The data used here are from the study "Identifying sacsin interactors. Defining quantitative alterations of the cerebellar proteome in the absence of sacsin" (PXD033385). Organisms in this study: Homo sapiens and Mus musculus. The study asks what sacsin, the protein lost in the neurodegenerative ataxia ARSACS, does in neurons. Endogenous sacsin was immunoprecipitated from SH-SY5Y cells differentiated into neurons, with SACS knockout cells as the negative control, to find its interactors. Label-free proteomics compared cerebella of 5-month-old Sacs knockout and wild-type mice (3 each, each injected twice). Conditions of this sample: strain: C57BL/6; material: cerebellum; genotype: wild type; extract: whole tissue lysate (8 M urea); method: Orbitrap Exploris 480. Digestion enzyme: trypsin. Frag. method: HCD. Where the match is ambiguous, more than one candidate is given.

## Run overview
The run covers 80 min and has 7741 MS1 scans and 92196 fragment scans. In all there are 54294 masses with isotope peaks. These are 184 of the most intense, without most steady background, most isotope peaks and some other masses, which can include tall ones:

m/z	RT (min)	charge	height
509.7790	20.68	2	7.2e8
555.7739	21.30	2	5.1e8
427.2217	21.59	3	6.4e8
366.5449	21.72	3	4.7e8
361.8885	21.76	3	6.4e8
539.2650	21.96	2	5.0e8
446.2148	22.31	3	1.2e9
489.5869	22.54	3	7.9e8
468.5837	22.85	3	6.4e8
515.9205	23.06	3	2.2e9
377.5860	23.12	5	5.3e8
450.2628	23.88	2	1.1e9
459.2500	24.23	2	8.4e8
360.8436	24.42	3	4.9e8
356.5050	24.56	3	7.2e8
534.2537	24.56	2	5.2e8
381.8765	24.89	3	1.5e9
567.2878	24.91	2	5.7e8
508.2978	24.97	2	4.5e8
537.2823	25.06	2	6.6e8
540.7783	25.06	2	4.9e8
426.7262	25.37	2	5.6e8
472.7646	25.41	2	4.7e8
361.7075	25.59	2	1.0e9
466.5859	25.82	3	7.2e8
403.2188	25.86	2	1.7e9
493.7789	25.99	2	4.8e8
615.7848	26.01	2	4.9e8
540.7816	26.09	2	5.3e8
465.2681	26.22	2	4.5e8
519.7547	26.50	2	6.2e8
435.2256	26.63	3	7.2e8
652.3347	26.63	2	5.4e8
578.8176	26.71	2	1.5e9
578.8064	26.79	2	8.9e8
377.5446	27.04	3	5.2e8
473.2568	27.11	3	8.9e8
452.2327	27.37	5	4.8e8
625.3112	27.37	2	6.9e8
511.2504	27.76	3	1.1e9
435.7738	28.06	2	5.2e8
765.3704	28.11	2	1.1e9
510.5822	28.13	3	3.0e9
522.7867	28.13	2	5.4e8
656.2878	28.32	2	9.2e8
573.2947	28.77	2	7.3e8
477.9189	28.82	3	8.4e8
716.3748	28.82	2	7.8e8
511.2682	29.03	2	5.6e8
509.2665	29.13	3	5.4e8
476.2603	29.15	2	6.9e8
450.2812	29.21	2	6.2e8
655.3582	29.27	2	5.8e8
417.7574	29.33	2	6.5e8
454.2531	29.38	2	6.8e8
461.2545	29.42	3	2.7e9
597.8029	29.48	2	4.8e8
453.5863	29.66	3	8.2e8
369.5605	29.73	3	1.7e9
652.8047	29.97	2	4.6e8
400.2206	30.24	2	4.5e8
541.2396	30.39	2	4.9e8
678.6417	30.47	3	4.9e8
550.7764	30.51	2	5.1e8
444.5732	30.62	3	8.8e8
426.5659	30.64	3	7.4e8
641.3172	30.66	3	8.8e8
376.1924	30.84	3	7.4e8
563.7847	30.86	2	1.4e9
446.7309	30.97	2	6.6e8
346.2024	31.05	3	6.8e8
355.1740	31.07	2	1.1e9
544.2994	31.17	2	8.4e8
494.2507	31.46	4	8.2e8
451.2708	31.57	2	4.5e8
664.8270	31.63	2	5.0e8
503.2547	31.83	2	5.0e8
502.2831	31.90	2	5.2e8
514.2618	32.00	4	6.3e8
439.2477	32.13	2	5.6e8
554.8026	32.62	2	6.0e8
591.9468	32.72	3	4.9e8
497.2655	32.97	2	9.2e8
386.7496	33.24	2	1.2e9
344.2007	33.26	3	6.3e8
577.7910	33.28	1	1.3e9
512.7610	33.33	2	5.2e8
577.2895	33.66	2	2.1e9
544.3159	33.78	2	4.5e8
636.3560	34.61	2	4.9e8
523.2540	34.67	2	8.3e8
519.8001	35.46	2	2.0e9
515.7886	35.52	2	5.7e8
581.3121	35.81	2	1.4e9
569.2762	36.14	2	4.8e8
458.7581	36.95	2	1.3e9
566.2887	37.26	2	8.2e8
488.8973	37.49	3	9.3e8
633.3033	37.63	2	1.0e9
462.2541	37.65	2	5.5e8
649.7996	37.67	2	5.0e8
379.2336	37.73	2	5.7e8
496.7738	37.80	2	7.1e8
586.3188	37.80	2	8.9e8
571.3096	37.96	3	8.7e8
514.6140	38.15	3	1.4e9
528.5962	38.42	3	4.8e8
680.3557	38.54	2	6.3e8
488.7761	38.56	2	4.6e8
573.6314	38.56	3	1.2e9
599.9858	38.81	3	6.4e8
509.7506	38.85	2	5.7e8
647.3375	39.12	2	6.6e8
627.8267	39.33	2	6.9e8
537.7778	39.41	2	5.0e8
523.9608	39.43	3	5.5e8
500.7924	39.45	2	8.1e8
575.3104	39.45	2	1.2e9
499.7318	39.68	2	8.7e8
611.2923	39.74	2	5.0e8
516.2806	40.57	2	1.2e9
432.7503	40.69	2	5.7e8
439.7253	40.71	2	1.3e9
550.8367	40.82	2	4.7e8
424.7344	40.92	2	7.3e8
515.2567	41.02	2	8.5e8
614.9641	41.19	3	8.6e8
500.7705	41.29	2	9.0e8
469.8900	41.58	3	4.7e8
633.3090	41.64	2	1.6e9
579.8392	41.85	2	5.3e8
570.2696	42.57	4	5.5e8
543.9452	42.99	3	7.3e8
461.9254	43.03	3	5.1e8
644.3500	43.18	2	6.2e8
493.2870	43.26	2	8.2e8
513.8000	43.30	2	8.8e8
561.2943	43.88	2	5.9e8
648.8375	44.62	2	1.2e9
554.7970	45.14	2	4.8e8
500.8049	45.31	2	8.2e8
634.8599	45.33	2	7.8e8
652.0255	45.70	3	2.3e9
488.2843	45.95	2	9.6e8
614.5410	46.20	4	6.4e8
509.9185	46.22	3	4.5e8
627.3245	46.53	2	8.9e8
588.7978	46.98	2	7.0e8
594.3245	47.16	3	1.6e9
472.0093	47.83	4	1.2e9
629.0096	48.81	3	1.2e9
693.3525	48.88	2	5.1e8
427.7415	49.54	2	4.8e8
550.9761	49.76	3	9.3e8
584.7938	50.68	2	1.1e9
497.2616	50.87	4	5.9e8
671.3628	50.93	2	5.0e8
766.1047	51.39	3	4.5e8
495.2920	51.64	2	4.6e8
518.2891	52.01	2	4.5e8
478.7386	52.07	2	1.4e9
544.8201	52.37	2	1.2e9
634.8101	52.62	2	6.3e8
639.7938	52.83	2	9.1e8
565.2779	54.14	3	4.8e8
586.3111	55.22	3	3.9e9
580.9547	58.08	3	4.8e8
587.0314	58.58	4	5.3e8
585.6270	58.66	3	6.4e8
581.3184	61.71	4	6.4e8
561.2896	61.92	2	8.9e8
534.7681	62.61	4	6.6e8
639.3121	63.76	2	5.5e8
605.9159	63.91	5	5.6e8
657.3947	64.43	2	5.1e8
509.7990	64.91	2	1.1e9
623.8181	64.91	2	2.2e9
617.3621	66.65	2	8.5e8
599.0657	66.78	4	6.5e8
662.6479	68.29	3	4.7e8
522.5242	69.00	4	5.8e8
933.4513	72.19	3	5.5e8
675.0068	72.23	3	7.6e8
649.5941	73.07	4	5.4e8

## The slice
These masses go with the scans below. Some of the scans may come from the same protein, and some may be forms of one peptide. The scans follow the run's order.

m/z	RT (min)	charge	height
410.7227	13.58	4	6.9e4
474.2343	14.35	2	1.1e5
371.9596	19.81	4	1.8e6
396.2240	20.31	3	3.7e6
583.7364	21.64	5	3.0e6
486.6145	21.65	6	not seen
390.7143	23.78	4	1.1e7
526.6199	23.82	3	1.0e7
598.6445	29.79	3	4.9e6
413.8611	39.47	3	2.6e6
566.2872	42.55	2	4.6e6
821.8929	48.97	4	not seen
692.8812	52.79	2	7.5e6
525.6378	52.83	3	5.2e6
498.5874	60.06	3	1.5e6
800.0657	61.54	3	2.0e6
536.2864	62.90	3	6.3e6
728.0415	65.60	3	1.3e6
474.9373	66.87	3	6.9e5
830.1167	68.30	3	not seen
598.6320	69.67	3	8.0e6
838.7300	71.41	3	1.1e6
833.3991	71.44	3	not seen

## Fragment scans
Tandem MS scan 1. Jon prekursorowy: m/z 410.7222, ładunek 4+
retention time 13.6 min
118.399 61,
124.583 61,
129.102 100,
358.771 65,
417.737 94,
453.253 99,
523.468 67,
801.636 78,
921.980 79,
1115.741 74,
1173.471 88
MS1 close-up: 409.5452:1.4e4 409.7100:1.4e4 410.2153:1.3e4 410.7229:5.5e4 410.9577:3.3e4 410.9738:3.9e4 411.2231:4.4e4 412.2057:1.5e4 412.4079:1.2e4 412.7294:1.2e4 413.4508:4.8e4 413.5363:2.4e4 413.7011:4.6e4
First choice: RRPLHSSAMEVQTK
Reliability: 0.55
Close rivals: other (0.45)
From: Transcription factor 4 (Tcf4, Q60722), if the peptide is right
Assigned peaks:
| m/z | ion |
|---|---|
| 124.58 | y(2)++ |
| 417.74 | b(7)++ |
| 453.25 | b(8)++ |
| 129.10 | y(1)-H2O |

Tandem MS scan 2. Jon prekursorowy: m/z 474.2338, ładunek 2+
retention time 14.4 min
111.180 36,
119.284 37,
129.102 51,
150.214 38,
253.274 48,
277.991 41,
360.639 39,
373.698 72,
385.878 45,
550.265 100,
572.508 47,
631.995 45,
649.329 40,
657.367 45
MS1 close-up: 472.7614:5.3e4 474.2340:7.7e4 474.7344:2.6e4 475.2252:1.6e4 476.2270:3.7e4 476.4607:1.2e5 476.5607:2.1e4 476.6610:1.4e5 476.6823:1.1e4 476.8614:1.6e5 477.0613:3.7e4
First choice: KDGPLDM(+15.99)R
Reliability: 0.60
Close rivals: other (0.40)
From: 12S rRNA N(4)-cytidine methyltransferase METTL15 (Mettl15, Q9DCL4), if the peptide is right
Assigned peaks:
| m/z | ion |
|---|---|
| 550.27 | y(4) |

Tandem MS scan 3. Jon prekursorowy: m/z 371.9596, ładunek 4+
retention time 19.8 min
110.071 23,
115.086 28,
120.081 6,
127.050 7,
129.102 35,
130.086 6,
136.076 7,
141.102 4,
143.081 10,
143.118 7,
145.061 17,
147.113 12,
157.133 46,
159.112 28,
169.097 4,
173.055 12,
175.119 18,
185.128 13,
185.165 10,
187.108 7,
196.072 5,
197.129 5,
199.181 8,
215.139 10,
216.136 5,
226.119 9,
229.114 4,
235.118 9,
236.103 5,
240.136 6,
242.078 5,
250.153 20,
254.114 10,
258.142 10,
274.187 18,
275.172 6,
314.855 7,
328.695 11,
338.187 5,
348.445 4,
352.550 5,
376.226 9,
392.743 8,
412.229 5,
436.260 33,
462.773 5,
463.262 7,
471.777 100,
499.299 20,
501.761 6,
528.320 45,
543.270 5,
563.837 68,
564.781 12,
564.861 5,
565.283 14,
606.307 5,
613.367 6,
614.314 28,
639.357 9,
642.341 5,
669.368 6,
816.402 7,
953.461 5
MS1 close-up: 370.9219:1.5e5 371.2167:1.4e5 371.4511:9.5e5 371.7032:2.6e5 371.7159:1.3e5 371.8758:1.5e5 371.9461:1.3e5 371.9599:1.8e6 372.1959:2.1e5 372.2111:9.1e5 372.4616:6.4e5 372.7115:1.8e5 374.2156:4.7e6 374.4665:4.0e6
First choice: DGSVAIASKPREVR
Reliability: 0.99
From: Succinyl-CoA:3-ketoacid coenzyme A transferase 1, mitochondrial (Oxct1, Q9D0K2)
Assigned peaks:
| m/z | ion |
|---|---|
| 175.12 | y(1) |
| 274.19 | y(2) |
| 328.70 | y(5)++ |
| 392.74 | y(6)++ |
| 436.26 | y(7)++ |
| 471.78 | y(8)++ |
| 314.86 | y(8)+++ |
| 528.32 | y(9)++ |
| 352.55 | y(9)+++ |
| 563.84 | y(10)++ |
| 376.23 | y(10)+++ |
| 613.37 | y(11)++ |
| 173.06 | b(2) |
| 543.27 | b(6) |
| 614.31 | b(7) |
| 639.36 | y(5)-NH3 |
| 462.77 | y(8)-H2O++ |
| 463.26 | y(8)-NH3++ |
| 242.08 | b(3)-H2O |
| 145.06 | a(2) |
| 157.13 | int. AI-CO |
| 159.11 | int. SV-CO |
| 169.10 | int. SV-H2O |
| 185.13 | int. AI |
| 187.11 | int. SV |
| 216.14 | int. SK |

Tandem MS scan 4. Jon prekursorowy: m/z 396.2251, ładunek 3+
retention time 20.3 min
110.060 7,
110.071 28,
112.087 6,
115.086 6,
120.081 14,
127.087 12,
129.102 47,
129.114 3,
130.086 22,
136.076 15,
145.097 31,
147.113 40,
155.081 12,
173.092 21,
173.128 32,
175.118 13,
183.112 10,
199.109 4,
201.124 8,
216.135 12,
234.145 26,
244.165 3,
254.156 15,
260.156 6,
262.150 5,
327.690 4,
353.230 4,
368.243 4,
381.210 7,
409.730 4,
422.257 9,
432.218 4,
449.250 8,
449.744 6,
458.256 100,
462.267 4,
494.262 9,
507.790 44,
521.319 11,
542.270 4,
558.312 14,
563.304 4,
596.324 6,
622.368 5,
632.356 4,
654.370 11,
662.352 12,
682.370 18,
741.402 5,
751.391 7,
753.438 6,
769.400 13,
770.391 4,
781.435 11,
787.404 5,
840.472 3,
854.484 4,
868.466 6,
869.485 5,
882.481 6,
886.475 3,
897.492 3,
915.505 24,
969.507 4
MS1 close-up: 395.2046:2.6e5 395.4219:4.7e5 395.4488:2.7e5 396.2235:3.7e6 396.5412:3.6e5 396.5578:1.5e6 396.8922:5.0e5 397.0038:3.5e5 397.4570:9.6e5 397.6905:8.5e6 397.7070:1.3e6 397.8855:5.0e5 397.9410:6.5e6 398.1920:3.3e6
First choice: ATVPRPAPYSK
Reliability: 0.99
From: Rab3 GTPase-activating protein catalytic subunit (Rab3gap1, Q80UJ7)
Assigned peaks:
| m/z | ion |
|---|---|
| 147.11 | y(1) |
| 234.15 | y(2) |
| 199.11 | y(3)++ |
| 494.26 | y(4) |
| 662.35 | y(6) |
| 409.73 | y(7)++ |
| 915.51 | y(8) |
| 458.26 | y(8)++ |
| 507.79 | y(9)++ |
| 558.31 | y(10)++ |
| 173.09 | b(2) |
| 622.37 | b(6) |
| 129.10 | y(1)-H2O |
| 130.09 | y(1)-NH3 |
| 216.14 | y(2)-H2O |
| 897.49 | y(8)-H2O |
| 449.25 | y(8)-H2O++ |
| 449.74 | y(8)-NH3++ |
| 155.08 | b(2)-H2O |
| 254.16 | b(5)-H2O++ |
| 145.10 | a(2) |
| 244.17 | a(3) |
| 173.13 | int. TV-CO |
| 183.11 | int. TV-H2O |
| 201.12 | int. TV |
| 353.23 | int. VPR |
| 682.37 | int. PRPAPY |
| 112.09 | immonium R-NH3 |
| 129.11 | immonium R |
| 136.08 | immonium Y |

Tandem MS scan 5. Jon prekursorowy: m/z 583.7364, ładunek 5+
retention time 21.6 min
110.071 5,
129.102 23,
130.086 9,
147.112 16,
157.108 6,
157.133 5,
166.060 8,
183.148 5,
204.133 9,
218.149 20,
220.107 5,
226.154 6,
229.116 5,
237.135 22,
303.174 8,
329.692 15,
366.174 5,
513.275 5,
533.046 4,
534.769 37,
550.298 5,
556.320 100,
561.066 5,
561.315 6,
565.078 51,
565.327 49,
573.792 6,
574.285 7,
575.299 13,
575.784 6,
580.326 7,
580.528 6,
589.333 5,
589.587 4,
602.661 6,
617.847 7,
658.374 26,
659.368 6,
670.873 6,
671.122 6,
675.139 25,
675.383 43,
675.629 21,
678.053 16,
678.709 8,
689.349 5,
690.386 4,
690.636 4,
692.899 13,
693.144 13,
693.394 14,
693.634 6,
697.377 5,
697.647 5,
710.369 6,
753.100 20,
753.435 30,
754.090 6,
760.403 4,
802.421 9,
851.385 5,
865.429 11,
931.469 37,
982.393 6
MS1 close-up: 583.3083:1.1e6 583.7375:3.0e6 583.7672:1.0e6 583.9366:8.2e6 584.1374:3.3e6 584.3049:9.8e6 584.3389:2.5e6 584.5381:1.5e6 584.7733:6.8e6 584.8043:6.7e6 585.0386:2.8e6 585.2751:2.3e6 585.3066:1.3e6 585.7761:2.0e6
First choice: RPAAATATARPSTLPARDVKPKPITEAK
Reliability: 0.60
Close rivals: other (0.40)
From: Microtubule-associated protein 4 (Map4, P27546), if the peptide is right
Assigned peaks:
| m/z | ion |
|---|---|
| 147.11 | y(1) |
| 218.15 | y(2) |
| 658.37 | y(6) |
| 329.69 | y(6)++ |
| 678.05 | b(20)+++ |
| 753.10 | b(22)+++ |
| 129.10 | y(1)-H2O |
| 130.09 | y(1)-NH3 |
| 237.14 | b(2)-NH3 |
| 580.33 | precursor-NH3^5 |
| 580.53 | precursor-NH3^5 M+1 |
| 753.44 | b(22)+++ M+1 |

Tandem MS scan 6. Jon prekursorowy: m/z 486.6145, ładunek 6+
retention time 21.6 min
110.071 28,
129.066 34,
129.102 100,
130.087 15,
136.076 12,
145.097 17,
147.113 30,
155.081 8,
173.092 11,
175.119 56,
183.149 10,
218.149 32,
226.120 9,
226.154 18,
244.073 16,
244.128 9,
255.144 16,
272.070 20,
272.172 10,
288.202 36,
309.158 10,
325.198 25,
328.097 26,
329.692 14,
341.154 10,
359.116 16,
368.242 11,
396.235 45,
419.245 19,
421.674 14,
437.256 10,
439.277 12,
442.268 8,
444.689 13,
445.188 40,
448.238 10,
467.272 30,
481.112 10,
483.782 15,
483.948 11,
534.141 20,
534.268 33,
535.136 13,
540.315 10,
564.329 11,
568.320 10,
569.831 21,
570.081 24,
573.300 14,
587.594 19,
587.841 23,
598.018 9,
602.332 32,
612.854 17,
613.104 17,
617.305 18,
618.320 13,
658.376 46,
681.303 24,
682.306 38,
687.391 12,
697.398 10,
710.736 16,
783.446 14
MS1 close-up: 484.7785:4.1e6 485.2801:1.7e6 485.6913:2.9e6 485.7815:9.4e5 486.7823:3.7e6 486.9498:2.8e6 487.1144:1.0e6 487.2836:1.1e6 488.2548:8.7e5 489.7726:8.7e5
First choice: RPAAATATARPSTLPARDVKPKPITEAK
Reliability: 0.90
From: Microtubule-associated protein 4 (Map4, P27546)
Assigned peaks:
| m/z | ion |
|---|---|
| 147.11 | y(1) |
| 218.15 | y(2) |
| 448.24 | y(4) |
| 658.38 | y(6) |
| 329.69 | y(6)++ |
| 442.27 | y(8)++ |
| 325.20 | b(3) |
| 396.24 | b(4) |
| 467.27 | b(5) |
| 568.32 | b(6) |
| 602.33 | b(18)+++ |
| 129.10 | y(1)-H2O |
| 130.09 | y(1)-NH3 |
| 368.24 | a(4) |
| 439.28 | a(5) |
| 483.78 | precursor-NH3^6 |
| 226.12 | int. AAT-H2O |
| 244.13 | int. AAT |
| 483.95 | precursor-NH3^6 M+1 |

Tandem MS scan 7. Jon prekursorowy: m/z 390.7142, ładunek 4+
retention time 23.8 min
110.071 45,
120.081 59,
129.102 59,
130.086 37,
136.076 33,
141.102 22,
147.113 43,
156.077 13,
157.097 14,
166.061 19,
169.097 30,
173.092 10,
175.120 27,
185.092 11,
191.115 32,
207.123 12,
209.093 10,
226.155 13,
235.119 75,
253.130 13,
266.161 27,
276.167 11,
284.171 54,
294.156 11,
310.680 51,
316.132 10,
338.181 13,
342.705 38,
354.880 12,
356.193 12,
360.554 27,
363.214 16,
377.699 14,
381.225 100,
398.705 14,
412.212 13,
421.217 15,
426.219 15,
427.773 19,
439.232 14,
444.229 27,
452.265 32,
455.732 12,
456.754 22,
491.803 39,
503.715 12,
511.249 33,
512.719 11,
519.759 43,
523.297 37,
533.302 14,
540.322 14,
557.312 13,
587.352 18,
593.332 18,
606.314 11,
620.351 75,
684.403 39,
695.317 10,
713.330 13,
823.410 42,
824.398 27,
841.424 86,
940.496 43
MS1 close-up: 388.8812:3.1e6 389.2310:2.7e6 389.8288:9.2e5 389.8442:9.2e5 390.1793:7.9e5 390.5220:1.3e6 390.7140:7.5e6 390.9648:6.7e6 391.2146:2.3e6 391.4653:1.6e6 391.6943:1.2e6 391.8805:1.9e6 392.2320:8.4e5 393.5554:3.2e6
First choice: KPMSLAS(-18.01)GSVPAAPHK
Reliability: 0.65
Close rivals: KPMSLASGS(-18.01)VPAAPHK (0.20); other (0.15)
From: Microtubule-associated protein 4 (Map4, P27546)
Assigned peaks (best match):
| m/z | ion |
|---|---|
| 147.11 | y(1) |
| 284.17 | y(2) |
| 381.23 | y(3) |
| 191.12 | y(3)++ |
| 452.27 | y(4) |
| 523.30 | y(5) |
| 620.35 | y(6) |
| 310.68 | y(6)++ |
| 226.16 | b(2) |
| 444.23 | b(4) |
| 557.31 | b(5) |
| 377.70 | b(8)++ |
| 841.42 | b(9) |
| 421.22 | b(9)++ |
| 940.50 | b(10) |
| 129.10 | y(1)-H2O |
| 130.09 | y(1)-NH3 |
| 266.16 | y(2)-H2O |
| 363.21 | y(3)-H2O |
| 426.22 | b(4)-H2O |
| 823.41 | b(9)-H2O |
| 824.40 | b(9)-NH3 |
| 412.21 | b(9)-H2O++ |
| 141.10 | int. PA-CO |
| 169.10 | int. PA |
| 207.12 | int. PH-CO |
| 235.12 | int. PH |
| 316.13 | int. PMS |
| 110.07 | immonium H |

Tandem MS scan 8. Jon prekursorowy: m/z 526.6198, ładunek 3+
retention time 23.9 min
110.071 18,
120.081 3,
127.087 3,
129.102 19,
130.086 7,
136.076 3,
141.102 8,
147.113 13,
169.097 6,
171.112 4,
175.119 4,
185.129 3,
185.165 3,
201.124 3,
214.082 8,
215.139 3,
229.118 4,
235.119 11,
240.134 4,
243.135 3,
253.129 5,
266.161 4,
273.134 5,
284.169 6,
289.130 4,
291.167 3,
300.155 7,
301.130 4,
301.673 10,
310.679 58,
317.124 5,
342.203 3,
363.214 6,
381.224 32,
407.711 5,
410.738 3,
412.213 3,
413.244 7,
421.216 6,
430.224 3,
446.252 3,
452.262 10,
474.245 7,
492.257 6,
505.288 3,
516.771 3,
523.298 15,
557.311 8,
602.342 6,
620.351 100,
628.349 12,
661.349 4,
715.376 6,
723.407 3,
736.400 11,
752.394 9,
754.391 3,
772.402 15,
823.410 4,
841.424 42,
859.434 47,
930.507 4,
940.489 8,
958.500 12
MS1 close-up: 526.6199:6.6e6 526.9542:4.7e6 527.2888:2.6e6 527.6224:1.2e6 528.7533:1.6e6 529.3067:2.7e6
First choice: KPMSLASGSVPAAPHK
Reliability: 0.99
From: Microtubule-associated protein 4 (Map4, P27546)
Assigned peaks:
| m/z | ion |
|---|---|
| 147.11 | y(1) |
| 284.17 | y(2) |
| 381.22 | y(3) |
| 452.26 | y(4) |
| 523.30 | y(5) |
| 620.35 | y(6) |
| 310.68 | y(6)++ |
| 557.31 | b(5) |
| 628.35 | b(6) |
| 715.38 | b(7) |
| 772.40 | b(8) |
| 859.43 | b(9) |
| 430.22 | b(9)++ |
| 958.50 | b(10) |
| 129.10 | y(1)-H2O |
| 130.09 | y(1)-NH3 |
| 266.16 | y(2)-H2O |
| 363.21 | y(3)-H2O |
| 754.39 | b(8)-H2O |
| 841.42 | b(9)-H2O |
| 421.22 | b(9)-H2O++ |
| 940.49 | b(10)-H2O |
| 930.51 | a(10) |
| 141.10 | int. PA-CO |
| 169.10 | int. PA |
| 185.13 | int. LA |
| 201.12 | int. SL |
| 235.12 | int. PH |
| 240.13 | int. PAA |
| 474.25 | int. PAAPH |
| 110.07 | immonium H |

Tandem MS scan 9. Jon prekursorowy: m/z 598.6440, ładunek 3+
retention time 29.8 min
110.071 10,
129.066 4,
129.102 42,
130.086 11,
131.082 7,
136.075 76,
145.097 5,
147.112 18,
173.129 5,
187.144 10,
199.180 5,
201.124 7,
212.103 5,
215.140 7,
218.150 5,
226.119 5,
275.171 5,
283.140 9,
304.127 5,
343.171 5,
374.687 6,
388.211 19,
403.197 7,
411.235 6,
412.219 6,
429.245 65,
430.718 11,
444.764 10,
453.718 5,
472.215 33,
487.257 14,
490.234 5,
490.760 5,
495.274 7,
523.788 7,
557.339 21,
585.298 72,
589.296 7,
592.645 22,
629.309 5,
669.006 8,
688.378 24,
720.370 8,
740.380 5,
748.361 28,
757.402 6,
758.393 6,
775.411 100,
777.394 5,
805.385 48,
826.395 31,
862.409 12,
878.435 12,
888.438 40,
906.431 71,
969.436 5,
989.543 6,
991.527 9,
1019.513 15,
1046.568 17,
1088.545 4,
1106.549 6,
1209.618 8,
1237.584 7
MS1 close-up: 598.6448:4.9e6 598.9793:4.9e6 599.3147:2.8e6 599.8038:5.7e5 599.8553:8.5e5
First choice: RGEEIYGTISMKPNAK
Reliability: 0.99
From: Protein arginine N-methyltransferase 8 (Prmt8, Q6PAK3)
Assigned peaks:
| m/z | ion |
|---|---|
| 147.11 | y(1) |
| 218.15 | y(2) |
| 429.25 | y(4) |
| 557.34 | y(5) |
| 688.38 | y(6) |
| 775.41 | y(7) |
| 388.21 | y(7)++ |
| 989.54 | y(9) |
| 495.27 | y(9)++ |
| 1046.57 | y(10) |
| 523.79 | y(10)++ |
| 1209.62 | y(11) |
| 343.17 | b(3) |
| 472.22 | b(4) |
| 585.30 | b(5) |
| 748.36 | b(6) |
| 374.69 | b(6)++ |
| 805.39 | b(7) |
| 403.20 | b(7)++ |
| 906.43 | b(8) |
| 453.72 | b(8)++ |
| 1019.51 | b(9) |
| 1106.55 | b(10) |
| 1237.58 | b(11) |
| 129.10 | y(1)-H2O |
| 130.09 | y(1)-NH3 |
| 201.12 | y(2)-NH3 |
| 411.24 | y(4)-H2O |
| 412.22 | y(4)-NH3 |
| 757.40 | y(7)-H2O |
| 758.39 | y(7)-NH3 |
| 1088.55 | b(10)-H2O |
| 720.37 | a(6) |
| 777.39 | a(7) |
| 878.44 | a(8) |
| 592.65 | precursor-H2O+++ |
| 187.14 | int. TI-CO |
| 212.10 | int. PN |
| 215.14 | int. TI |
| 283.14 | int. PNA |
| 136.08 | immonium Y |

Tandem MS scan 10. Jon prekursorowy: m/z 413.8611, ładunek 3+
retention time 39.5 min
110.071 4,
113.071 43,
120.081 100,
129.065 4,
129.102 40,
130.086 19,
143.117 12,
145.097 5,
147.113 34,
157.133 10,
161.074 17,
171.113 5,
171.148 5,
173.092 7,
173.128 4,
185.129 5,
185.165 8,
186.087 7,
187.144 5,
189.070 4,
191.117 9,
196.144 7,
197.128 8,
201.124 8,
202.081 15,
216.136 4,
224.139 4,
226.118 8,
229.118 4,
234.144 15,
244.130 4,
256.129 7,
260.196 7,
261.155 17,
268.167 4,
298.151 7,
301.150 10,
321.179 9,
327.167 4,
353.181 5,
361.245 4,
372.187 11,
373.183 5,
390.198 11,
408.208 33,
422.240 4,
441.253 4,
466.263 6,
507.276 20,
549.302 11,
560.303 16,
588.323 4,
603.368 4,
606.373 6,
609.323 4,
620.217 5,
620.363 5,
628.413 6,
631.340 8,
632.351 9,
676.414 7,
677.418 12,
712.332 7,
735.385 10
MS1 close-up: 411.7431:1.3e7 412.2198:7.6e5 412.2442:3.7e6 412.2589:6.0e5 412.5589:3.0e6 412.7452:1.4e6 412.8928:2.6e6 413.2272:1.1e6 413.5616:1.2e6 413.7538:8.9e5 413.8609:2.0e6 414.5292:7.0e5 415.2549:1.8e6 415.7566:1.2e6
First choice: GMGGAMDLVSSSK
Reliability: 0.99
From: Succinyl-CoA:3-ketoacid coenzyme A transferase 1, mitochondrial (Oxct1, Q9D0K2)
Assigned peaks:
| m/z | ion |
|---|---|
| 147.11 | y(1) |
| 234.14 | y(2) |
| 321.18 | y(3) |
| 408.21 | y(4) |
| 507.28 | y(5) |
| 620.36 | y(6) |
| 735.39 | y(7) |
| 189.07 | b(2) |
| 620.22 | b(7) |
| 129.10 | y(1)-H2O |
| 130.09 | y(1)-NH3 |
| 216.14 | y(2)-H2O |
| 390.20 | y(4)-H2O |
| 161.07 | a(2) |
| 186.09 | int. GGA |

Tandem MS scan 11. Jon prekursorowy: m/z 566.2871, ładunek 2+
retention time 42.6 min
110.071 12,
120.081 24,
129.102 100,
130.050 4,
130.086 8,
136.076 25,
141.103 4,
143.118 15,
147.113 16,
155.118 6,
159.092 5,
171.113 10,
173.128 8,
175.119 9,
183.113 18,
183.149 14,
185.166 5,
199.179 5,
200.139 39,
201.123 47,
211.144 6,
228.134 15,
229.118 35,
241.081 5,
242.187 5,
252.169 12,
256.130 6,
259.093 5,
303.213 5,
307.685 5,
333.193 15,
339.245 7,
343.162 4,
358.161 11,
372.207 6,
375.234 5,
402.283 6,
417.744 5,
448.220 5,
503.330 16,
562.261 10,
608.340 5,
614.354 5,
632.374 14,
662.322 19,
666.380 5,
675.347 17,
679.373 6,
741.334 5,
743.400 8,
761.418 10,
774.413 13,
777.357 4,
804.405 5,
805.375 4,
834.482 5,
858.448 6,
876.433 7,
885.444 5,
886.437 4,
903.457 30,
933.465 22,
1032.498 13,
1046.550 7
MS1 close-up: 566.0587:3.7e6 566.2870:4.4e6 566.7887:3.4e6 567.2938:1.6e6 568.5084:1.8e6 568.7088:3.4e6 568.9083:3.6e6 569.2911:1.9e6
First choice: VEEVLNDWK
Reliability: 0.99
From: Rab3 GTPase-activating protein catalytic subunit (Rab3gap1, Q80UJ7)
Assigned peaks:
| m/z | ion |
|---|---|
| 147.11 | y(1) |
| 333.19 | y(2) |
| 448.22 | y(3) |
| 562.26 | y(4) |
| 675.35 | y(5) |
| 774.41 | y(6) |
| 903.46 | y(7) |
| 1032.50 | y(8) |
| 229.12 | b(2) |
| 358.16 | b(3) |
| 129.10 | y(1)-H2O |
| 130.09 | y(1)-NH3 |
| 885.44 | y(7)-H2O |
| 886.44 | y(7)-NH3 |
| 201.12 | a(2) |
| 343.16 | int. LND |
| 159.09 | immonium W |

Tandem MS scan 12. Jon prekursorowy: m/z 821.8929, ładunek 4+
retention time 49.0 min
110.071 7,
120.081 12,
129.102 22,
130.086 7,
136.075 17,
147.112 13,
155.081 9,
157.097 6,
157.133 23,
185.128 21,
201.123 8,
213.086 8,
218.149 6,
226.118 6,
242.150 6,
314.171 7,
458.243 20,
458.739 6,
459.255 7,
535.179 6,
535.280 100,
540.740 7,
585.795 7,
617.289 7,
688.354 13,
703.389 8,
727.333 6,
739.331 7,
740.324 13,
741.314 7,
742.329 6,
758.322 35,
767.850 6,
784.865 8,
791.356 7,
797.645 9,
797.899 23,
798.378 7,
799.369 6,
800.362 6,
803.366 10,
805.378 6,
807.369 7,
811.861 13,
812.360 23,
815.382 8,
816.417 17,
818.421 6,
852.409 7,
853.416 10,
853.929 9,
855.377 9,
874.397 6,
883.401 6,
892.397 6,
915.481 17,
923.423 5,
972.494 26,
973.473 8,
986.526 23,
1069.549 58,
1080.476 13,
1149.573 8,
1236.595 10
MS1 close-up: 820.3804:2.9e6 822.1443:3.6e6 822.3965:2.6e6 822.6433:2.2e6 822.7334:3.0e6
First choice: ALETMAEQTTDVVHSPSTDTTPGPDTEAALAK
Reliability: 0.90
From: Microtubule-associated protein 4 (Map4, P27546)
Assigned peaks:
| m/z | ion |
|---|---|
| 147.11 | y(1) |
| 218.15 | y(2) |
| 703.39 | y(7) |
| 818.42 | y(8) |
| 915.48 | y(9) |
| 458.24 | y(9)++ |
| 972.49 | y(10) |
| 1069.55 | y(11) |
| 535.28 | y(11)++ |
| 585.80 | y(12)++ |
| 185.13 | b(2) |
| 314.17 | b(3) |
| 617.29 | b(6) |
| 874.40 | b(8) |
| 807.37 | b(15)++ |
| 129.10 | y(1)-H2O |
| 130.09 | y(1)-NH3 |
| 201.12 | y(2)-NH3 |
| 798.38 | b(15)-H2O++ |
| 157.13 | a(2) |
| 155.08 | int. PG |
| 213.09 | int. PD |
| 110.07 | immonium H |

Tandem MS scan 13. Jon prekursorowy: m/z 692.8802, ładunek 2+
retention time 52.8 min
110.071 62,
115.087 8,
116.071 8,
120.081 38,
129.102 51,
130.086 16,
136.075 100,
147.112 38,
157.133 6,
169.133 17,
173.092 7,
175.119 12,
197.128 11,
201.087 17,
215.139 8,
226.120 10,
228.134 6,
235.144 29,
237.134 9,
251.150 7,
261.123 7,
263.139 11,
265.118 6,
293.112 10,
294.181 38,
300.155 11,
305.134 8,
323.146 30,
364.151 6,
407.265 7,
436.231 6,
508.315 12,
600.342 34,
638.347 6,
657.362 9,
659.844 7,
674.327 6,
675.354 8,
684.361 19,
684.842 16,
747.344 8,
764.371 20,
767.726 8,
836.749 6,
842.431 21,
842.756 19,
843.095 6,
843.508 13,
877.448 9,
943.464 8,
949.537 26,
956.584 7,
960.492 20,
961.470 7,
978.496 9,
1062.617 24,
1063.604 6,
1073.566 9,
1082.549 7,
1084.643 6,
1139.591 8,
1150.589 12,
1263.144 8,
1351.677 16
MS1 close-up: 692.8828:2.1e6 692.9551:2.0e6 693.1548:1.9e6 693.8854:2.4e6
First choice: ANHLDNVITIFK
Reliability: 0.99
From: Protein arginine N-methyltransferase 8 (Prmt8, Q6PAK3)
Assigned peaks:
| m/z | ion |
|---|---|
| 147.11 | y(1) |
| 294.18 | y(2) |
| 407.27 | y(3) |
| 508.32 | y(4) |
| 949.54 | y(8) |
| 1062.62 | y(9) |
| 600.34 | y(10)++ |
| 657.36 | y(11)++ |
| 323.15 | b(3) |
| 436.23 | b(4) |
| 764.37 | b(7) |
| 877.45 | b(8) |
| 978.50 | b(9) |
| 129.10 | y(1)-H2O |
| 130.09 | y(1)-NH3 |
| 305.13 | b(3)-H2O |
| 747.34 | b(7)-NH3 |
| 960.49 | b(9)-H2O |
| 961.47 | b(9)-NH3 |
| 1073.57 | b(10)-H2O |
| 684.36 | precursor-NH3++ |
| 197.13 | int. IT-H2O |
| 215.14 | int. IT |
| 251.15 | int. HL |
| 110.07 | immonium H |
| 120.08 | immonium F |

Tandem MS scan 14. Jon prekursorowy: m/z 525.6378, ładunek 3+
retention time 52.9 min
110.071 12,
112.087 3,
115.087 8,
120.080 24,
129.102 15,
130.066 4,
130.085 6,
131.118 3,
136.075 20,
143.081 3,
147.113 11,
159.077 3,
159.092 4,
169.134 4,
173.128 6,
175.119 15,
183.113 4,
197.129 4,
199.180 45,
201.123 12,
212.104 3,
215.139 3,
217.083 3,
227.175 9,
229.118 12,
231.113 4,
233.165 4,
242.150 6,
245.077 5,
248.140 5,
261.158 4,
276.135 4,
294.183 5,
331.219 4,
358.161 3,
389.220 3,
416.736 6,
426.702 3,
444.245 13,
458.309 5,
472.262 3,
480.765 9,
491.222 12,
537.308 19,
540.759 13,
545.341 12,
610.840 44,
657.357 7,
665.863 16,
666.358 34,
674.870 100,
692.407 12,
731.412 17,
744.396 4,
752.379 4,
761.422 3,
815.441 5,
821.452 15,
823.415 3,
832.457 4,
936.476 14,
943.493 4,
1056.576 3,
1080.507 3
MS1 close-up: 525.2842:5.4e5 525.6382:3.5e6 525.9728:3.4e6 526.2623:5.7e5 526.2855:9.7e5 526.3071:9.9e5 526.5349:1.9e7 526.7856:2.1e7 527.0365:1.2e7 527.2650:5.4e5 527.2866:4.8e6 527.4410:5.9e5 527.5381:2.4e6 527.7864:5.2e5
First choice: LIQFLQASITERR
Reliability: 0.99
From: PI-PLC X domain-containing protein 3 (Plcxd3, Q8BLJ3)
Assigned peaks:
| m/z | ion |
|---|---|
| 175.12 | y(1) |
| 331.22 | y(2) |
| 761.42 | y(6) |
| 832.46 | y(7) |
| 416.74 | y(7)++ |
| 480.77 | y(8)++ |
| 537.31 | y(9)++ |
| 610.84 | y(10)++ |
| 674.87 | y(11)++ |
| 731.41 | y(12)++ |
| 227.18 | b(2) |
| 744.40 | y(6)-NH3 |
| 815.44 | y(7)-NH3 |
| 943.49 | y(8)-NH3 |
| 1056.58 | y(9)-NH3 |
| 665.86 | y(11)-H2O++ |
| 666.36 | y(11)-NH3++ |
| 199.18 | a(2) |
| 159.08 | int. AS |
| 173.13 | int. SI-CO |
| 183.11 | int. SI-H2O |
| 197.13 | int. IT-H2O |
| 201.12 | int. SI |
| 215.14 | int. IT |
| 233.17 | int. FL-CO |
| 242.15 | int. IQ |
| 248.14 | int. QF-CO |
| 261.16 | int. FL |
| 276.14 | int. QF |
| 389.22 | int. IQF |
| 112.09 | immonium R-NH3 |
| 120.08 | immonium F |

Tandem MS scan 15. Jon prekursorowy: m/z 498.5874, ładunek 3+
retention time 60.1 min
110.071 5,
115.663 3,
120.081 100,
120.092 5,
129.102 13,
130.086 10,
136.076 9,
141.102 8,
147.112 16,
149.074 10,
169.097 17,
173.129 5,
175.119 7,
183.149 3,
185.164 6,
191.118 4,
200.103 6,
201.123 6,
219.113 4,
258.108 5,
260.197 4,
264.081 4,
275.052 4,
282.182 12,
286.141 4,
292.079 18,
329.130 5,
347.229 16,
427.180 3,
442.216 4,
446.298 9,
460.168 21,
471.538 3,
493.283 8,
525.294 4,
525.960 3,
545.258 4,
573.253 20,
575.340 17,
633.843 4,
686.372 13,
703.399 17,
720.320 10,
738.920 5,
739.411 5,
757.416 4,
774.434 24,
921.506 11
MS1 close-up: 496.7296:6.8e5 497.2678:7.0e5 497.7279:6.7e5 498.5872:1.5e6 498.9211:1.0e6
First choice: MC(+57.02)PAIFAQEVSLK
Reliability: 0.99
From: PI-PLC X domain-containing protein 3 (Plcxd3, Q8BLJ3)
Assigned peaks:
| m/z | ion |
|---|---|
| 147.11 | y(1) |
| 260.20 | y(2) |
| 347.23 | y(3) |
| 446.30 | y(4) |
| 575.34 | y(5) |
| 703.40 | y(6) |
| 774.43 | y(7) |
| 921.51 | y(8) |
| 292.08 | b(2) |
| 460.17 | b(4) |
| 573.25 | b(5) |
| 720.32 | b(6) |
| 129.10 | y(1)-H2O |
| 130.09 | y(1)-NH3 |
| 686.37 | y(6)-NH3 |
| 757.42 | y(7)-NH3 |
| 264.08 | a(2) |
| 545.26 | a(5) |
| 141.10 | int. PA-CO |
| 169.10 | int. PA |
| 173.13 | int. SL-CO |
| 191.12 | int. FA-CO |
| 200.10 | int. AQ |
| 201.12 | int. SL |
| 219.11 | int. FA |
| 258.11 | int. QE |
| 282.18 | int. PAI |
| 329.13 | int. C(+57.02)PA |
| 120.08 | immonium F |

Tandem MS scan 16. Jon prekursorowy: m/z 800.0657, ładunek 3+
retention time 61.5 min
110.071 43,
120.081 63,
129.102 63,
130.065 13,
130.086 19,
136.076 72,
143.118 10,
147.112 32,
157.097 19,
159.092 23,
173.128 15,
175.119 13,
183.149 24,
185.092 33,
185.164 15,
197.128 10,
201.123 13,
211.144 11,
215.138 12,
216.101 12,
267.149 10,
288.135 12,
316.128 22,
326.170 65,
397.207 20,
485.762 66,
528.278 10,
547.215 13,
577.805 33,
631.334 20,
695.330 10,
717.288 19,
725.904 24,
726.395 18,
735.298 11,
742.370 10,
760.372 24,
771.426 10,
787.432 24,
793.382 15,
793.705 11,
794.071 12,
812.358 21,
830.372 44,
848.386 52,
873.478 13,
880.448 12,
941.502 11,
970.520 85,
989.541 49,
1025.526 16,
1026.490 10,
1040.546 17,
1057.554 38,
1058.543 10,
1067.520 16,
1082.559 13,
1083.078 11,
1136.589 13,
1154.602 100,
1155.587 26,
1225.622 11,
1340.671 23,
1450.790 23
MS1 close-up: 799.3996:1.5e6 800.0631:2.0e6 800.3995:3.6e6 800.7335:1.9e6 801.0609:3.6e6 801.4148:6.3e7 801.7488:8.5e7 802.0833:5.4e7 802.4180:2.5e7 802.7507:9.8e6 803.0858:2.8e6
First choice: AAEQM(+15.99)STLPIDAPSPLENLEQK
Reliability: 0.99
From: Microtubule-associated protein 4 (Map4, P27546)
Assigned peaks:
| m/z | ion |
|---|---|
| 147.11 | y(1) |
| 631.33 | y(5) |
| 760.37 | y(6) |
| 873.48 | y(7) |
| 970.52 | y(8) |
| 485.76 | y(8)++ |
| 1057.55 | y(9) |
| 1154.60 | y(10) |
| 577.81 | y(10)++ |
| 1225.62 | y(11) |
| 1340.67 | y(12) |
| 547.22 | b(5) |
| 735.30 | b(7) |
| 848.39 | b(8) |
| 129.10 | y(1)-H2O |
| 130.09 | y(1)-NH3 |
| 742.37 | y(6)-H2O |
| 1040.55 | y(9)-NH3 |
| 1136.59 | y(10)-H2O |
| 717.29 | b(7)-H2O |
| 830.37 | b(8)-H2O |
| 794.07 | precursor-H2O+++ |
| 157.10 | int. PS-CO |
| 183.15 | int. LP-CO |
| 185.09 | int. PS |
| 197.13 | int. TL-H2O |
| 211.14 | int. LP |
| 215.14 | int. TL |
| 326.17 | int. PID |
| 397.21 | int. PIDA |

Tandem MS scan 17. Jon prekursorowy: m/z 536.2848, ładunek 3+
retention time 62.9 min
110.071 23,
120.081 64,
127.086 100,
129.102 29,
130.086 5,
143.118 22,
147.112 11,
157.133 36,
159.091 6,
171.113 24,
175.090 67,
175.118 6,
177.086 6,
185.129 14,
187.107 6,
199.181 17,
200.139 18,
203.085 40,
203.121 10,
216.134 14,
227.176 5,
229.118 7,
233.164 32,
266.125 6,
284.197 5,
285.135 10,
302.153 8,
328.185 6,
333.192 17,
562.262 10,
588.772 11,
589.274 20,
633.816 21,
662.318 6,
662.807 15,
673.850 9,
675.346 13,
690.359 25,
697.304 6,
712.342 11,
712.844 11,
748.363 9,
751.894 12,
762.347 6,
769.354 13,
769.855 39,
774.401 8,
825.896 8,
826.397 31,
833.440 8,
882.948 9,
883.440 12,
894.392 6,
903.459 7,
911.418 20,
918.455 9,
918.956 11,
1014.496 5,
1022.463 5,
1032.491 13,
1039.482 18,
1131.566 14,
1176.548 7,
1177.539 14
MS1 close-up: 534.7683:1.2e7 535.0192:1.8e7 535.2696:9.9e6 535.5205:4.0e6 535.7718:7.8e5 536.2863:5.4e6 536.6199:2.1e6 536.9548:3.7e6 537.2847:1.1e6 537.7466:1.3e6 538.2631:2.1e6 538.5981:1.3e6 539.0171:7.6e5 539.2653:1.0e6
Relative to scan 11, the neutral mass is about 475.27 Da heavier. The peaks in common include that scan's y(1), y(2), y(4), y(5), y(7) and y(8). Moved by the same mass: that scan's b(3) to 833.44 (b(7) here).
First choice: FISKVEEVLNDWK
Reliability: 0.99
From: Rab3 GTPase-activating protein catalytic subunit (Rab3gap1, Q80UJ7)
Assigned peaks:
| m/z | ion |
|---|---|
| 147.11 | y(1) |
| 333.19 | y(2) |
| 562.26 | y(4) |
| 675.35 | y(5) |
| 903.46 | y(7) |
| 1032.49 | y(8) |
| 1131.57 | y(9) |
| 673.85 | y(11)++ |
| 833.44 | b(7) |
| 129.10 | y(1)-H2O |
| 130.09 | y(1)-NH3 |
| 1014.50 | y(8)-H2O |
| 233.16 | a(2) |
| 120.08 | immonium F |
| 159.09 | immonium W |
Probably co-isolated: AMVALIDVFHQYSGREGDK (4+, m/z 534.77): b(2) 203.09, b(3) 302.15, y(7) 748.36, y(8) 911.42, y(9) 1039.48

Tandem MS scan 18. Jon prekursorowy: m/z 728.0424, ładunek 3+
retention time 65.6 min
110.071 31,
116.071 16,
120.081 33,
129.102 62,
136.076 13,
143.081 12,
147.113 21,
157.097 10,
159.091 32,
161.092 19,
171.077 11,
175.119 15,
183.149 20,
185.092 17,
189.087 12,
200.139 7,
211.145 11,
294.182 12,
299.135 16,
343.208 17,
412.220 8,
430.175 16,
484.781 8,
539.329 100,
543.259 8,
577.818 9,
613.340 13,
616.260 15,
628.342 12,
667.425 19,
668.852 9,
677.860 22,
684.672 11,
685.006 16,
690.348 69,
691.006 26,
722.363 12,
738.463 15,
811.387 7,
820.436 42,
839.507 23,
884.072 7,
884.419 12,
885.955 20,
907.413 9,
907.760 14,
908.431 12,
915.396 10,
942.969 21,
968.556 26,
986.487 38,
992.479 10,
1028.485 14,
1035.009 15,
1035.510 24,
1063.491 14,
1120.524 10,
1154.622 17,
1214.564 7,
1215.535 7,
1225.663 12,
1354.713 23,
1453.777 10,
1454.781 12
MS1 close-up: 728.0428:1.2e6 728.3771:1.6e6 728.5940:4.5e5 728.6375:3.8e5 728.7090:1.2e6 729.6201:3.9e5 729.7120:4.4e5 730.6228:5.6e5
First choice: IPSNMWVEAWETAKPVPAR
Reliability: 0.99
From: Rab3 GTPase-activating protein catalytic subunit (Rab3gap1, Q80UJ7)
Assigned peaks:
| m/z | ion |
|---|---|
| 175.12 | y(1) |
| 343.21 | y(3) |
| 539.33 | y(5) |
| 667.43 | y(6) |
| 738.46 | y(7) |
| 839.51 | y(8) |
| 968.56 | y(9) |
| 484.78 | y(9)++ |
| 1154.62 | y(10) |
| 577.82 | y(10)++ |
| 1225.66 | y(11) |
| 613.34 | y(11)++ |
| 1354.71 | y(12) |
| 677.86 | y(12)++ |
| 1453.78 | y(13) |
| 820.44 | y(14)++ |
| 885.96 | y(15)++ |
| 942.97 | y(16)++ |
| 986.49 | y(17)++ |
| 1035.01 | y(18)++ |
| 690.35 | y(18)+++ |
| 211.15 | b(2) |
| 412.22 | b(4) |
| 543.26 | b(5) |
| 1028.49 | b(9) |
| 1214.56 | b(10) |
| 668.85 | y(12)-H2O++ |
| 811.39 | b(7)-NH3 |
| 183.15 | a(2) |
| 722.36 | precursor-NH3+++ |
| 157.10 | int. PS-CO |
| 185.09 | int. PS |
| 200.14 | int. AK |
| 294.18 | int. PVP |
| 299.14 | int. PSN |
| 430.18 | int. PSNM |
| 159.09 | immonium W |
| 1035.51 | y(18)++ M+1 |
| 1454.78 | y(13) M+1 |

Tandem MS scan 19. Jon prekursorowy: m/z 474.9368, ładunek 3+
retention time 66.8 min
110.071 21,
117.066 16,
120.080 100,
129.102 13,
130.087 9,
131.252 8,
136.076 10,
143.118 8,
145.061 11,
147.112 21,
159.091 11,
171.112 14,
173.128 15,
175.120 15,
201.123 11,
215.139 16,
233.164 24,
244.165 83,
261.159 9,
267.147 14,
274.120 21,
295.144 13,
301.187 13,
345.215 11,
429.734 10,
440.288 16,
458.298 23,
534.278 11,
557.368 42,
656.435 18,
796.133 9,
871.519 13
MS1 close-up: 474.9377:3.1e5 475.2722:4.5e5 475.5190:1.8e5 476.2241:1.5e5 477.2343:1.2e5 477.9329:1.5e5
First choice: GSFFISQVVLTPK
Reliability: 0.99
From: PI-PLC X domain-containing protein 3 (Plcxd3, Q8BLJ3)
Assigned peaks:
| m/z | ion |
|---|---|
| 147.11 | y(1) |
| 244.17 | y(2) |
| 345.22 | y(3) |
| 458.30 | y(4) |
| 557.37 | y(5) |
| 656.44 | y(6) |
| 871.52 | y(8) |
| 145.06 | b(2) |
| 129.10 | y(1)-H2O |
| 130.09 | y(1)-NH3 |
| 440.29 | y(4)-H2O |
| 274.12 | b(3)-H2O |
| 534.28 | b(5)-H2O |
| 117.07 | a(2) |
| 173.13 | int. IS-CO |
| 201.12 | int. IS |
| 215.14 | int. LT |
| 233.16 | int. FI-CO |
| 261.16 | int. FI |
| 267.15 | int. FF-CO |
| 295.14 | int. FF |
| 120.08 | immonium F |

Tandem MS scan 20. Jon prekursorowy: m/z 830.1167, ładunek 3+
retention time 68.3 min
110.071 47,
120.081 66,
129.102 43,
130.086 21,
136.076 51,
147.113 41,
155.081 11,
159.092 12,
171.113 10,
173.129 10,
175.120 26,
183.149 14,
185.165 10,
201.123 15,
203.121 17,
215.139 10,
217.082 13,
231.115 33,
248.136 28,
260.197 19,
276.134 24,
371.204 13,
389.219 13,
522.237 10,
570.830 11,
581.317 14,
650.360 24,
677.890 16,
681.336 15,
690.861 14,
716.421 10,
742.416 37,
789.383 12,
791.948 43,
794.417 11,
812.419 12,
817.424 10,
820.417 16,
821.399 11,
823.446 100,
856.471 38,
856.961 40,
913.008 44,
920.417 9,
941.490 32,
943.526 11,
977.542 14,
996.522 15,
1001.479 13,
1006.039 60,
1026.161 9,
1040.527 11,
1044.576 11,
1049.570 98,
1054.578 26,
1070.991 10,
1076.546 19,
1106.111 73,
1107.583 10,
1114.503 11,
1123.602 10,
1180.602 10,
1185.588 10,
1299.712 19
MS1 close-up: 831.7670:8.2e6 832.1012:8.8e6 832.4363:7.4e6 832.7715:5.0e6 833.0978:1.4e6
First choice: QFLSGELEVELTPQGTLAERIR isolated at M+2
Reliability: 0.99
From: Succinyl-CoA:3-ketoacid coenzyme A transferase 1, mitochondrial (Oxct1, Q9D0K2)
Assigned peaks:
| m/z | ion |
|---|---|
| 175.12 | y(1) |
| 570.83 | y(10)++ |
| 677.89 | y(12)++ |
| 742.42 | y(13)++ |
| 791.95 | y(14)++ |
| 856.47 | y(15)++ |
| 913.01 | y(16)++ |
| 977.54 | y(17)++ |
| 1006.04 | y(18)++ |
| 1049.57 | y(19)++ |
| 1106.11 | y(20)++ |
| 276.13 | b(2) |
| 389.22 | b(3) |
| 1123.60 | y(10)-NH3 |
| 371.20 | b(3)-H2O |
| 248.14 | a(2) |
| 823.45 | precursor-H2O+++ |
| 173.13 | int. LS-CO |
| 201.12 | int. LS |
| 215.14 | int. LT |
| 120.08 | immonium F |

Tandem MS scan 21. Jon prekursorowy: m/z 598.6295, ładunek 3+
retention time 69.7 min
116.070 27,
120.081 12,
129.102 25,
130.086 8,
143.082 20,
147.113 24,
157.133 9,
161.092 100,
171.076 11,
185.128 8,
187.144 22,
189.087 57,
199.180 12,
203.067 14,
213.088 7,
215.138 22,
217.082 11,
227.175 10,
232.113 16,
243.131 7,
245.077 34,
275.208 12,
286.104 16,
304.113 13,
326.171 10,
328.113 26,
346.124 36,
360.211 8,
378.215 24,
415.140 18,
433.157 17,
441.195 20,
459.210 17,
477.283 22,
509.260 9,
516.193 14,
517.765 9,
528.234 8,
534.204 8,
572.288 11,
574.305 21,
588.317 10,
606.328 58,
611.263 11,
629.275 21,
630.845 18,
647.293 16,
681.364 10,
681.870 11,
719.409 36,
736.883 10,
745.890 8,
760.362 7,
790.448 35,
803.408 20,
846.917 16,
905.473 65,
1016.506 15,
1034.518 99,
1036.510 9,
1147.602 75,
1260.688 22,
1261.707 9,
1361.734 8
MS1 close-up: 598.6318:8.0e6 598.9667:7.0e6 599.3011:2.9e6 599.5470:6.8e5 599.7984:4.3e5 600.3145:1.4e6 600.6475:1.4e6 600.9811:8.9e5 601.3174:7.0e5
First choice: TSDETLLEDAIEVCKK
Reliability: 0.99
From: Ubiquitin carboxyl-terminal hydrolase isozyme L3 (Uchl3, Q9JKB1)
Assigned peaks:
| m/z | ion |
|---|---|
| 147.11 | y(1) |
| 275.21 | y(2) |
| 378.22 | y(3) |
| 477.28 | y(4) |
| 606.33 | y(5) |
| 719.41 | y(6) |
| 360.21 | y(6)++ |
| 790.45 | y(7) |
| 905.47 | y(8) |
| 1034.52 | y(9) |
| 517.77 | y(9)++ |
| 1147.60 | y(10) |
| 574.31 | y(10)++ |
| 1260.69 | y(11) |
| 630.85 | y(11)++ |
| 1361.73 | y(12) |
| 681.36 | y(12)++ |
| 745.89 | y(13)++ |
| 803.41 | y(14)++ |
| 846.92 | y(15)++ |
| 189.09 | b(2) |
| 304.11 | b(3) |
| 433.16 | b(4) |
| 534.20 | b(5) |
| 647.29 | b(6) |
| 760.36 | b(7) |
| 129.10 | y(1)-H2O |
| 130.09 | y(1)-NH3 |
| 588.32 | y(5)-H2O |
| 1016.51 | y(9)-H2O |
| 736.88 | y(13)-H2O++ |
| 171.08 | b(2)-H2O |
| 286.10 | b(3)-H2O |
| 415.14 | b(4)-H2O |
| 516.19 | b(5)-H2O |
| 629.28 | b(6)-H2O |
| 161.09 | a(2) |
| 157.13 | int. AI-CO |
| 185.13 | int. AI |
| 187.14 | int. TL-CO |
| 199.18 | int. LL-CO |
| 203.07 | int. SD |
| 215.14 | int. TL |
| 217.08 | int. DE-CO |
| 227.18 | int. LL |
| 232.11 | int. CK |
| 245.08 | int. DE |
| 328.11 | int. DET-H2O |
| 346.12 | int. DET |
| 459.21 | int. DETL |
| 681.87 | y(12)++ M+1 |

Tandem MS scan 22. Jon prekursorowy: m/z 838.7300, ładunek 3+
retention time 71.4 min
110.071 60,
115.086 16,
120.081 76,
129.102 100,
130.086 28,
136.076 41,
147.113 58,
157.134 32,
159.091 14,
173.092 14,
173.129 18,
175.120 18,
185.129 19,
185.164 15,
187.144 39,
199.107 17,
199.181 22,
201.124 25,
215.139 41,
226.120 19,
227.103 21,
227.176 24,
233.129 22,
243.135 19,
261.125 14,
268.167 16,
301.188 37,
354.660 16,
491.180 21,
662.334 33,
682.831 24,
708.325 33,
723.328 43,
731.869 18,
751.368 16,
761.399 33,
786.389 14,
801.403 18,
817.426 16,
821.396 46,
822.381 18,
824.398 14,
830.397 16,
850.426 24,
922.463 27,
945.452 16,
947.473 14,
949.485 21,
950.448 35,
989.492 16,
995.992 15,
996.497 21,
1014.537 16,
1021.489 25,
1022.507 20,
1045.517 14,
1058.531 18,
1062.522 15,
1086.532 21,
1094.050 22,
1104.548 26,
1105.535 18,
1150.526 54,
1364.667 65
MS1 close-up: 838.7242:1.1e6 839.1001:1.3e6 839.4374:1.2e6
First choice: RDFM(+15.99)AALEAEPYDDIVGETVEK
Reliability: 0.90
From: Microtubule-associated protein 4 (Map4, P27546)
Assigned peaks:
| m/z | ion |
|---|---|
| 147.11 | y(1) |
| 662.33 | y(6) |
| 761.40 | y(7) |
| 1104.55 | y(10) |
| 1364.67 | y(12) |
| 682.83 | y(12)++ |
| 708.33 | b(6) |
| 354.66 | b(6)++ |
| 821.40 | b(7) |
| 950.45 | b(8) |
| 1021.49 | b(9) |
| 1150.53 | b(10) |
| 129.10 | y(1)-H2O |
| 130.09 | y(1)-NH3 |
| 1086.53 | y(10)-H2O |
| 491.18 | int. PYDD |
| 120.08 | immonium F |
| 136.08 | immonium Y |

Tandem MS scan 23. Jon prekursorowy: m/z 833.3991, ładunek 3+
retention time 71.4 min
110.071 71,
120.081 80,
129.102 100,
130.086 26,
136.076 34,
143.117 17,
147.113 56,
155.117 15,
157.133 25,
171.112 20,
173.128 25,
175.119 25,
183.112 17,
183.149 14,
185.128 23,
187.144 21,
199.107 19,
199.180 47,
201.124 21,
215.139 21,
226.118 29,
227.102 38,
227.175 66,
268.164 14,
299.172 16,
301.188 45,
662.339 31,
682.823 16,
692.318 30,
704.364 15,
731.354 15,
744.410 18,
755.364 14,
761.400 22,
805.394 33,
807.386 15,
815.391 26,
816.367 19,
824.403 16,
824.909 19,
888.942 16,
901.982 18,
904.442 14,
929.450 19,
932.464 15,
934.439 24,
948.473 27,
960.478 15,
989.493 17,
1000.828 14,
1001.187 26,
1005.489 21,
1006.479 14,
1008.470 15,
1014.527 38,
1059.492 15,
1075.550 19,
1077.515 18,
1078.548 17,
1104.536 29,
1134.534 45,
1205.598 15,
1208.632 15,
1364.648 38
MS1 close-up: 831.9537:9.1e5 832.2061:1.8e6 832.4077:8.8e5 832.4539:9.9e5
Against scan 22, the neutral mass is about 15.99 Da lighter. The peaks in common include scan 22's y(1), y(6), y(7), y(10), y(12) and y(12)++. Shifted by that mass: scan 22's b(6) to 692.32, b(7) to 805.39, b(8) to 934.44, b(9) to 1005.49, b(10) to 1134.53.
First choice: RDFMAALEAEPYDDIVGETVEK
Reliability: 0.90
From: Microtubule-associated protein 4 (Map4, P27546)
Assigned peaks:
| m/z | ion |
|---|---|
| 147.11 | y(1) |
| 662.34 | y(6) |
| 761.40 | y(7) |
| 1104.54 | y(10) |
| 1364.65 | y(12) |
| 682.82 | y(12)++ |
| 692.32 | b(6) |
| 805.39 | b(7) |
| 934.44 | b(8) |
| 1005.49 | b(9) |
| 1134.53 | b(10) |
| 129.10 | y(1)-H2O |
| 130.09 | y(1)-NH3 |
| 120.08 | immonium F |
| 136.08 | immonium Y |

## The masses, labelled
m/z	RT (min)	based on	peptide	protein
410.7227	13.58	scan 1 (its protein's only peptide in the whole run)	RRPLHSSAMEVQTK (uncertain)	Tcf4, if the peptide is right (rests on one peptide)
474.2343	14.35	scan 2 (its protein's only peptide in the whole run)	KDGPLDM(+15.99)R (uncertain)	Mettl15, if the peptide is right (rests on one peptide)
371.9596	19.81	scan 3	DGSVAIASKPREVR	Oxct1
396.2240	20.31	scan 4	ATVPRPAPYSK	Rab3gap1
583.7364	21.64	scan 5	RPAAATATARPSTLPARDVKPKPITEAK (uncertain)	Map4, if the peptide is right
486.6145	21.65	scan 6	RPAAATATARPSTLPARDVKPKPITEAK	Map4
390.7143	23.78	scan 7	KPMSLAS(-18.01)GSVPAAPHK (site uncertain)	Map4
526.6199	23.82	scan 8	KPMSLASGSVPAAPHK	Map4
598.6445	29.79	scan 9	RGEEIYGTISMKPNAK	Prmt8
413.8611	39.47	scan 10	GMGGAMDLVSSSK	Oxct1
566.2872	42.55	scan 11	VEEVLNDWK	Rab3gap1
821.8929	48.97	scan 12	ALETMAEQTTDVVHSPSTDTTPGPDTEAALAK	Map4
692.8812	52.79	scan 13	ANHLDNVITIFK	Prmt8
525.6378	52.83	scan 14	LIQFLQASITERR	Plcxd3
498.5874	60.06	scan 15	MC(+57.02)PAIFAQEVSLK	Plcxd3
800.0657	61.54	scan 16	AAEQM(+15.99)STLPIDAPSPLENLEQK	Map4
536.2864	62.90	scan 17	FISKVEEVLNDWK	Rab3gap1
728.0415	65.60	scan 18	IPSNMWVEAWETAKPVPAR	Rab3gap1
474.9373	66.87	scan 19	GSFFISQVVLTPK	Plcxd3
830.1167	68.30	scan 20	QFLSGELEVELTPQGTLAERIR isolated at M+2	Oxct1
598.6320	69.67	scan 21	TSDETLLEDAIEVCKK	Uchl3
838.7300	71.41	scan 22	RDFM(+15.99)AALEAEPYDDIVGETVEK	Map4
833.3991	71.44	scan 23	RDFMAALEAEPYDDIVGETVEK	Map4

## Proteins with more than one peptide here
- Scans 3, 10 and 20: 3 peptides of Succinyl-CoA:3-ketoacid coenzyme A transferase 1, mitochondrial (Oxct1, Q9D0K2). These scans cover residues 125-146, 177-190 and 422-434 of its 520 residues.
- Scans 4, 11, 17 and 18: 4 peptides of Rab3 GTPase-activating protein catalytic subunit (Rab3gap1, Q80UJ7). These scans cover residues 26-38, 731-749 and 943-953 of its 981 residues.
- Scans 6, 7, 8, 12, 16, 22 and 23: 5 peptides of Microtubule-associated protein 4 (Map4, P27546). These scans cover residues 23-44, 240-271, 604-625 and 710-753 of its 1125 residues. Scan 5 may belong here too.
- Scans 9 and 13: 2 peptides of Protein arginine N-methyltransferase 8 (Prmt8, Q6PAK3). These scans cover residues 155-166 and 350-365 of its 394 residues.
- Scans 14, 15 and 19: 3 peptides of PI-PLC X domain-containing protein 3 (Plcxd3, Q8BLJ3). These scans cover residues 170-182, 225-237 and 240-252 of its 321 residues.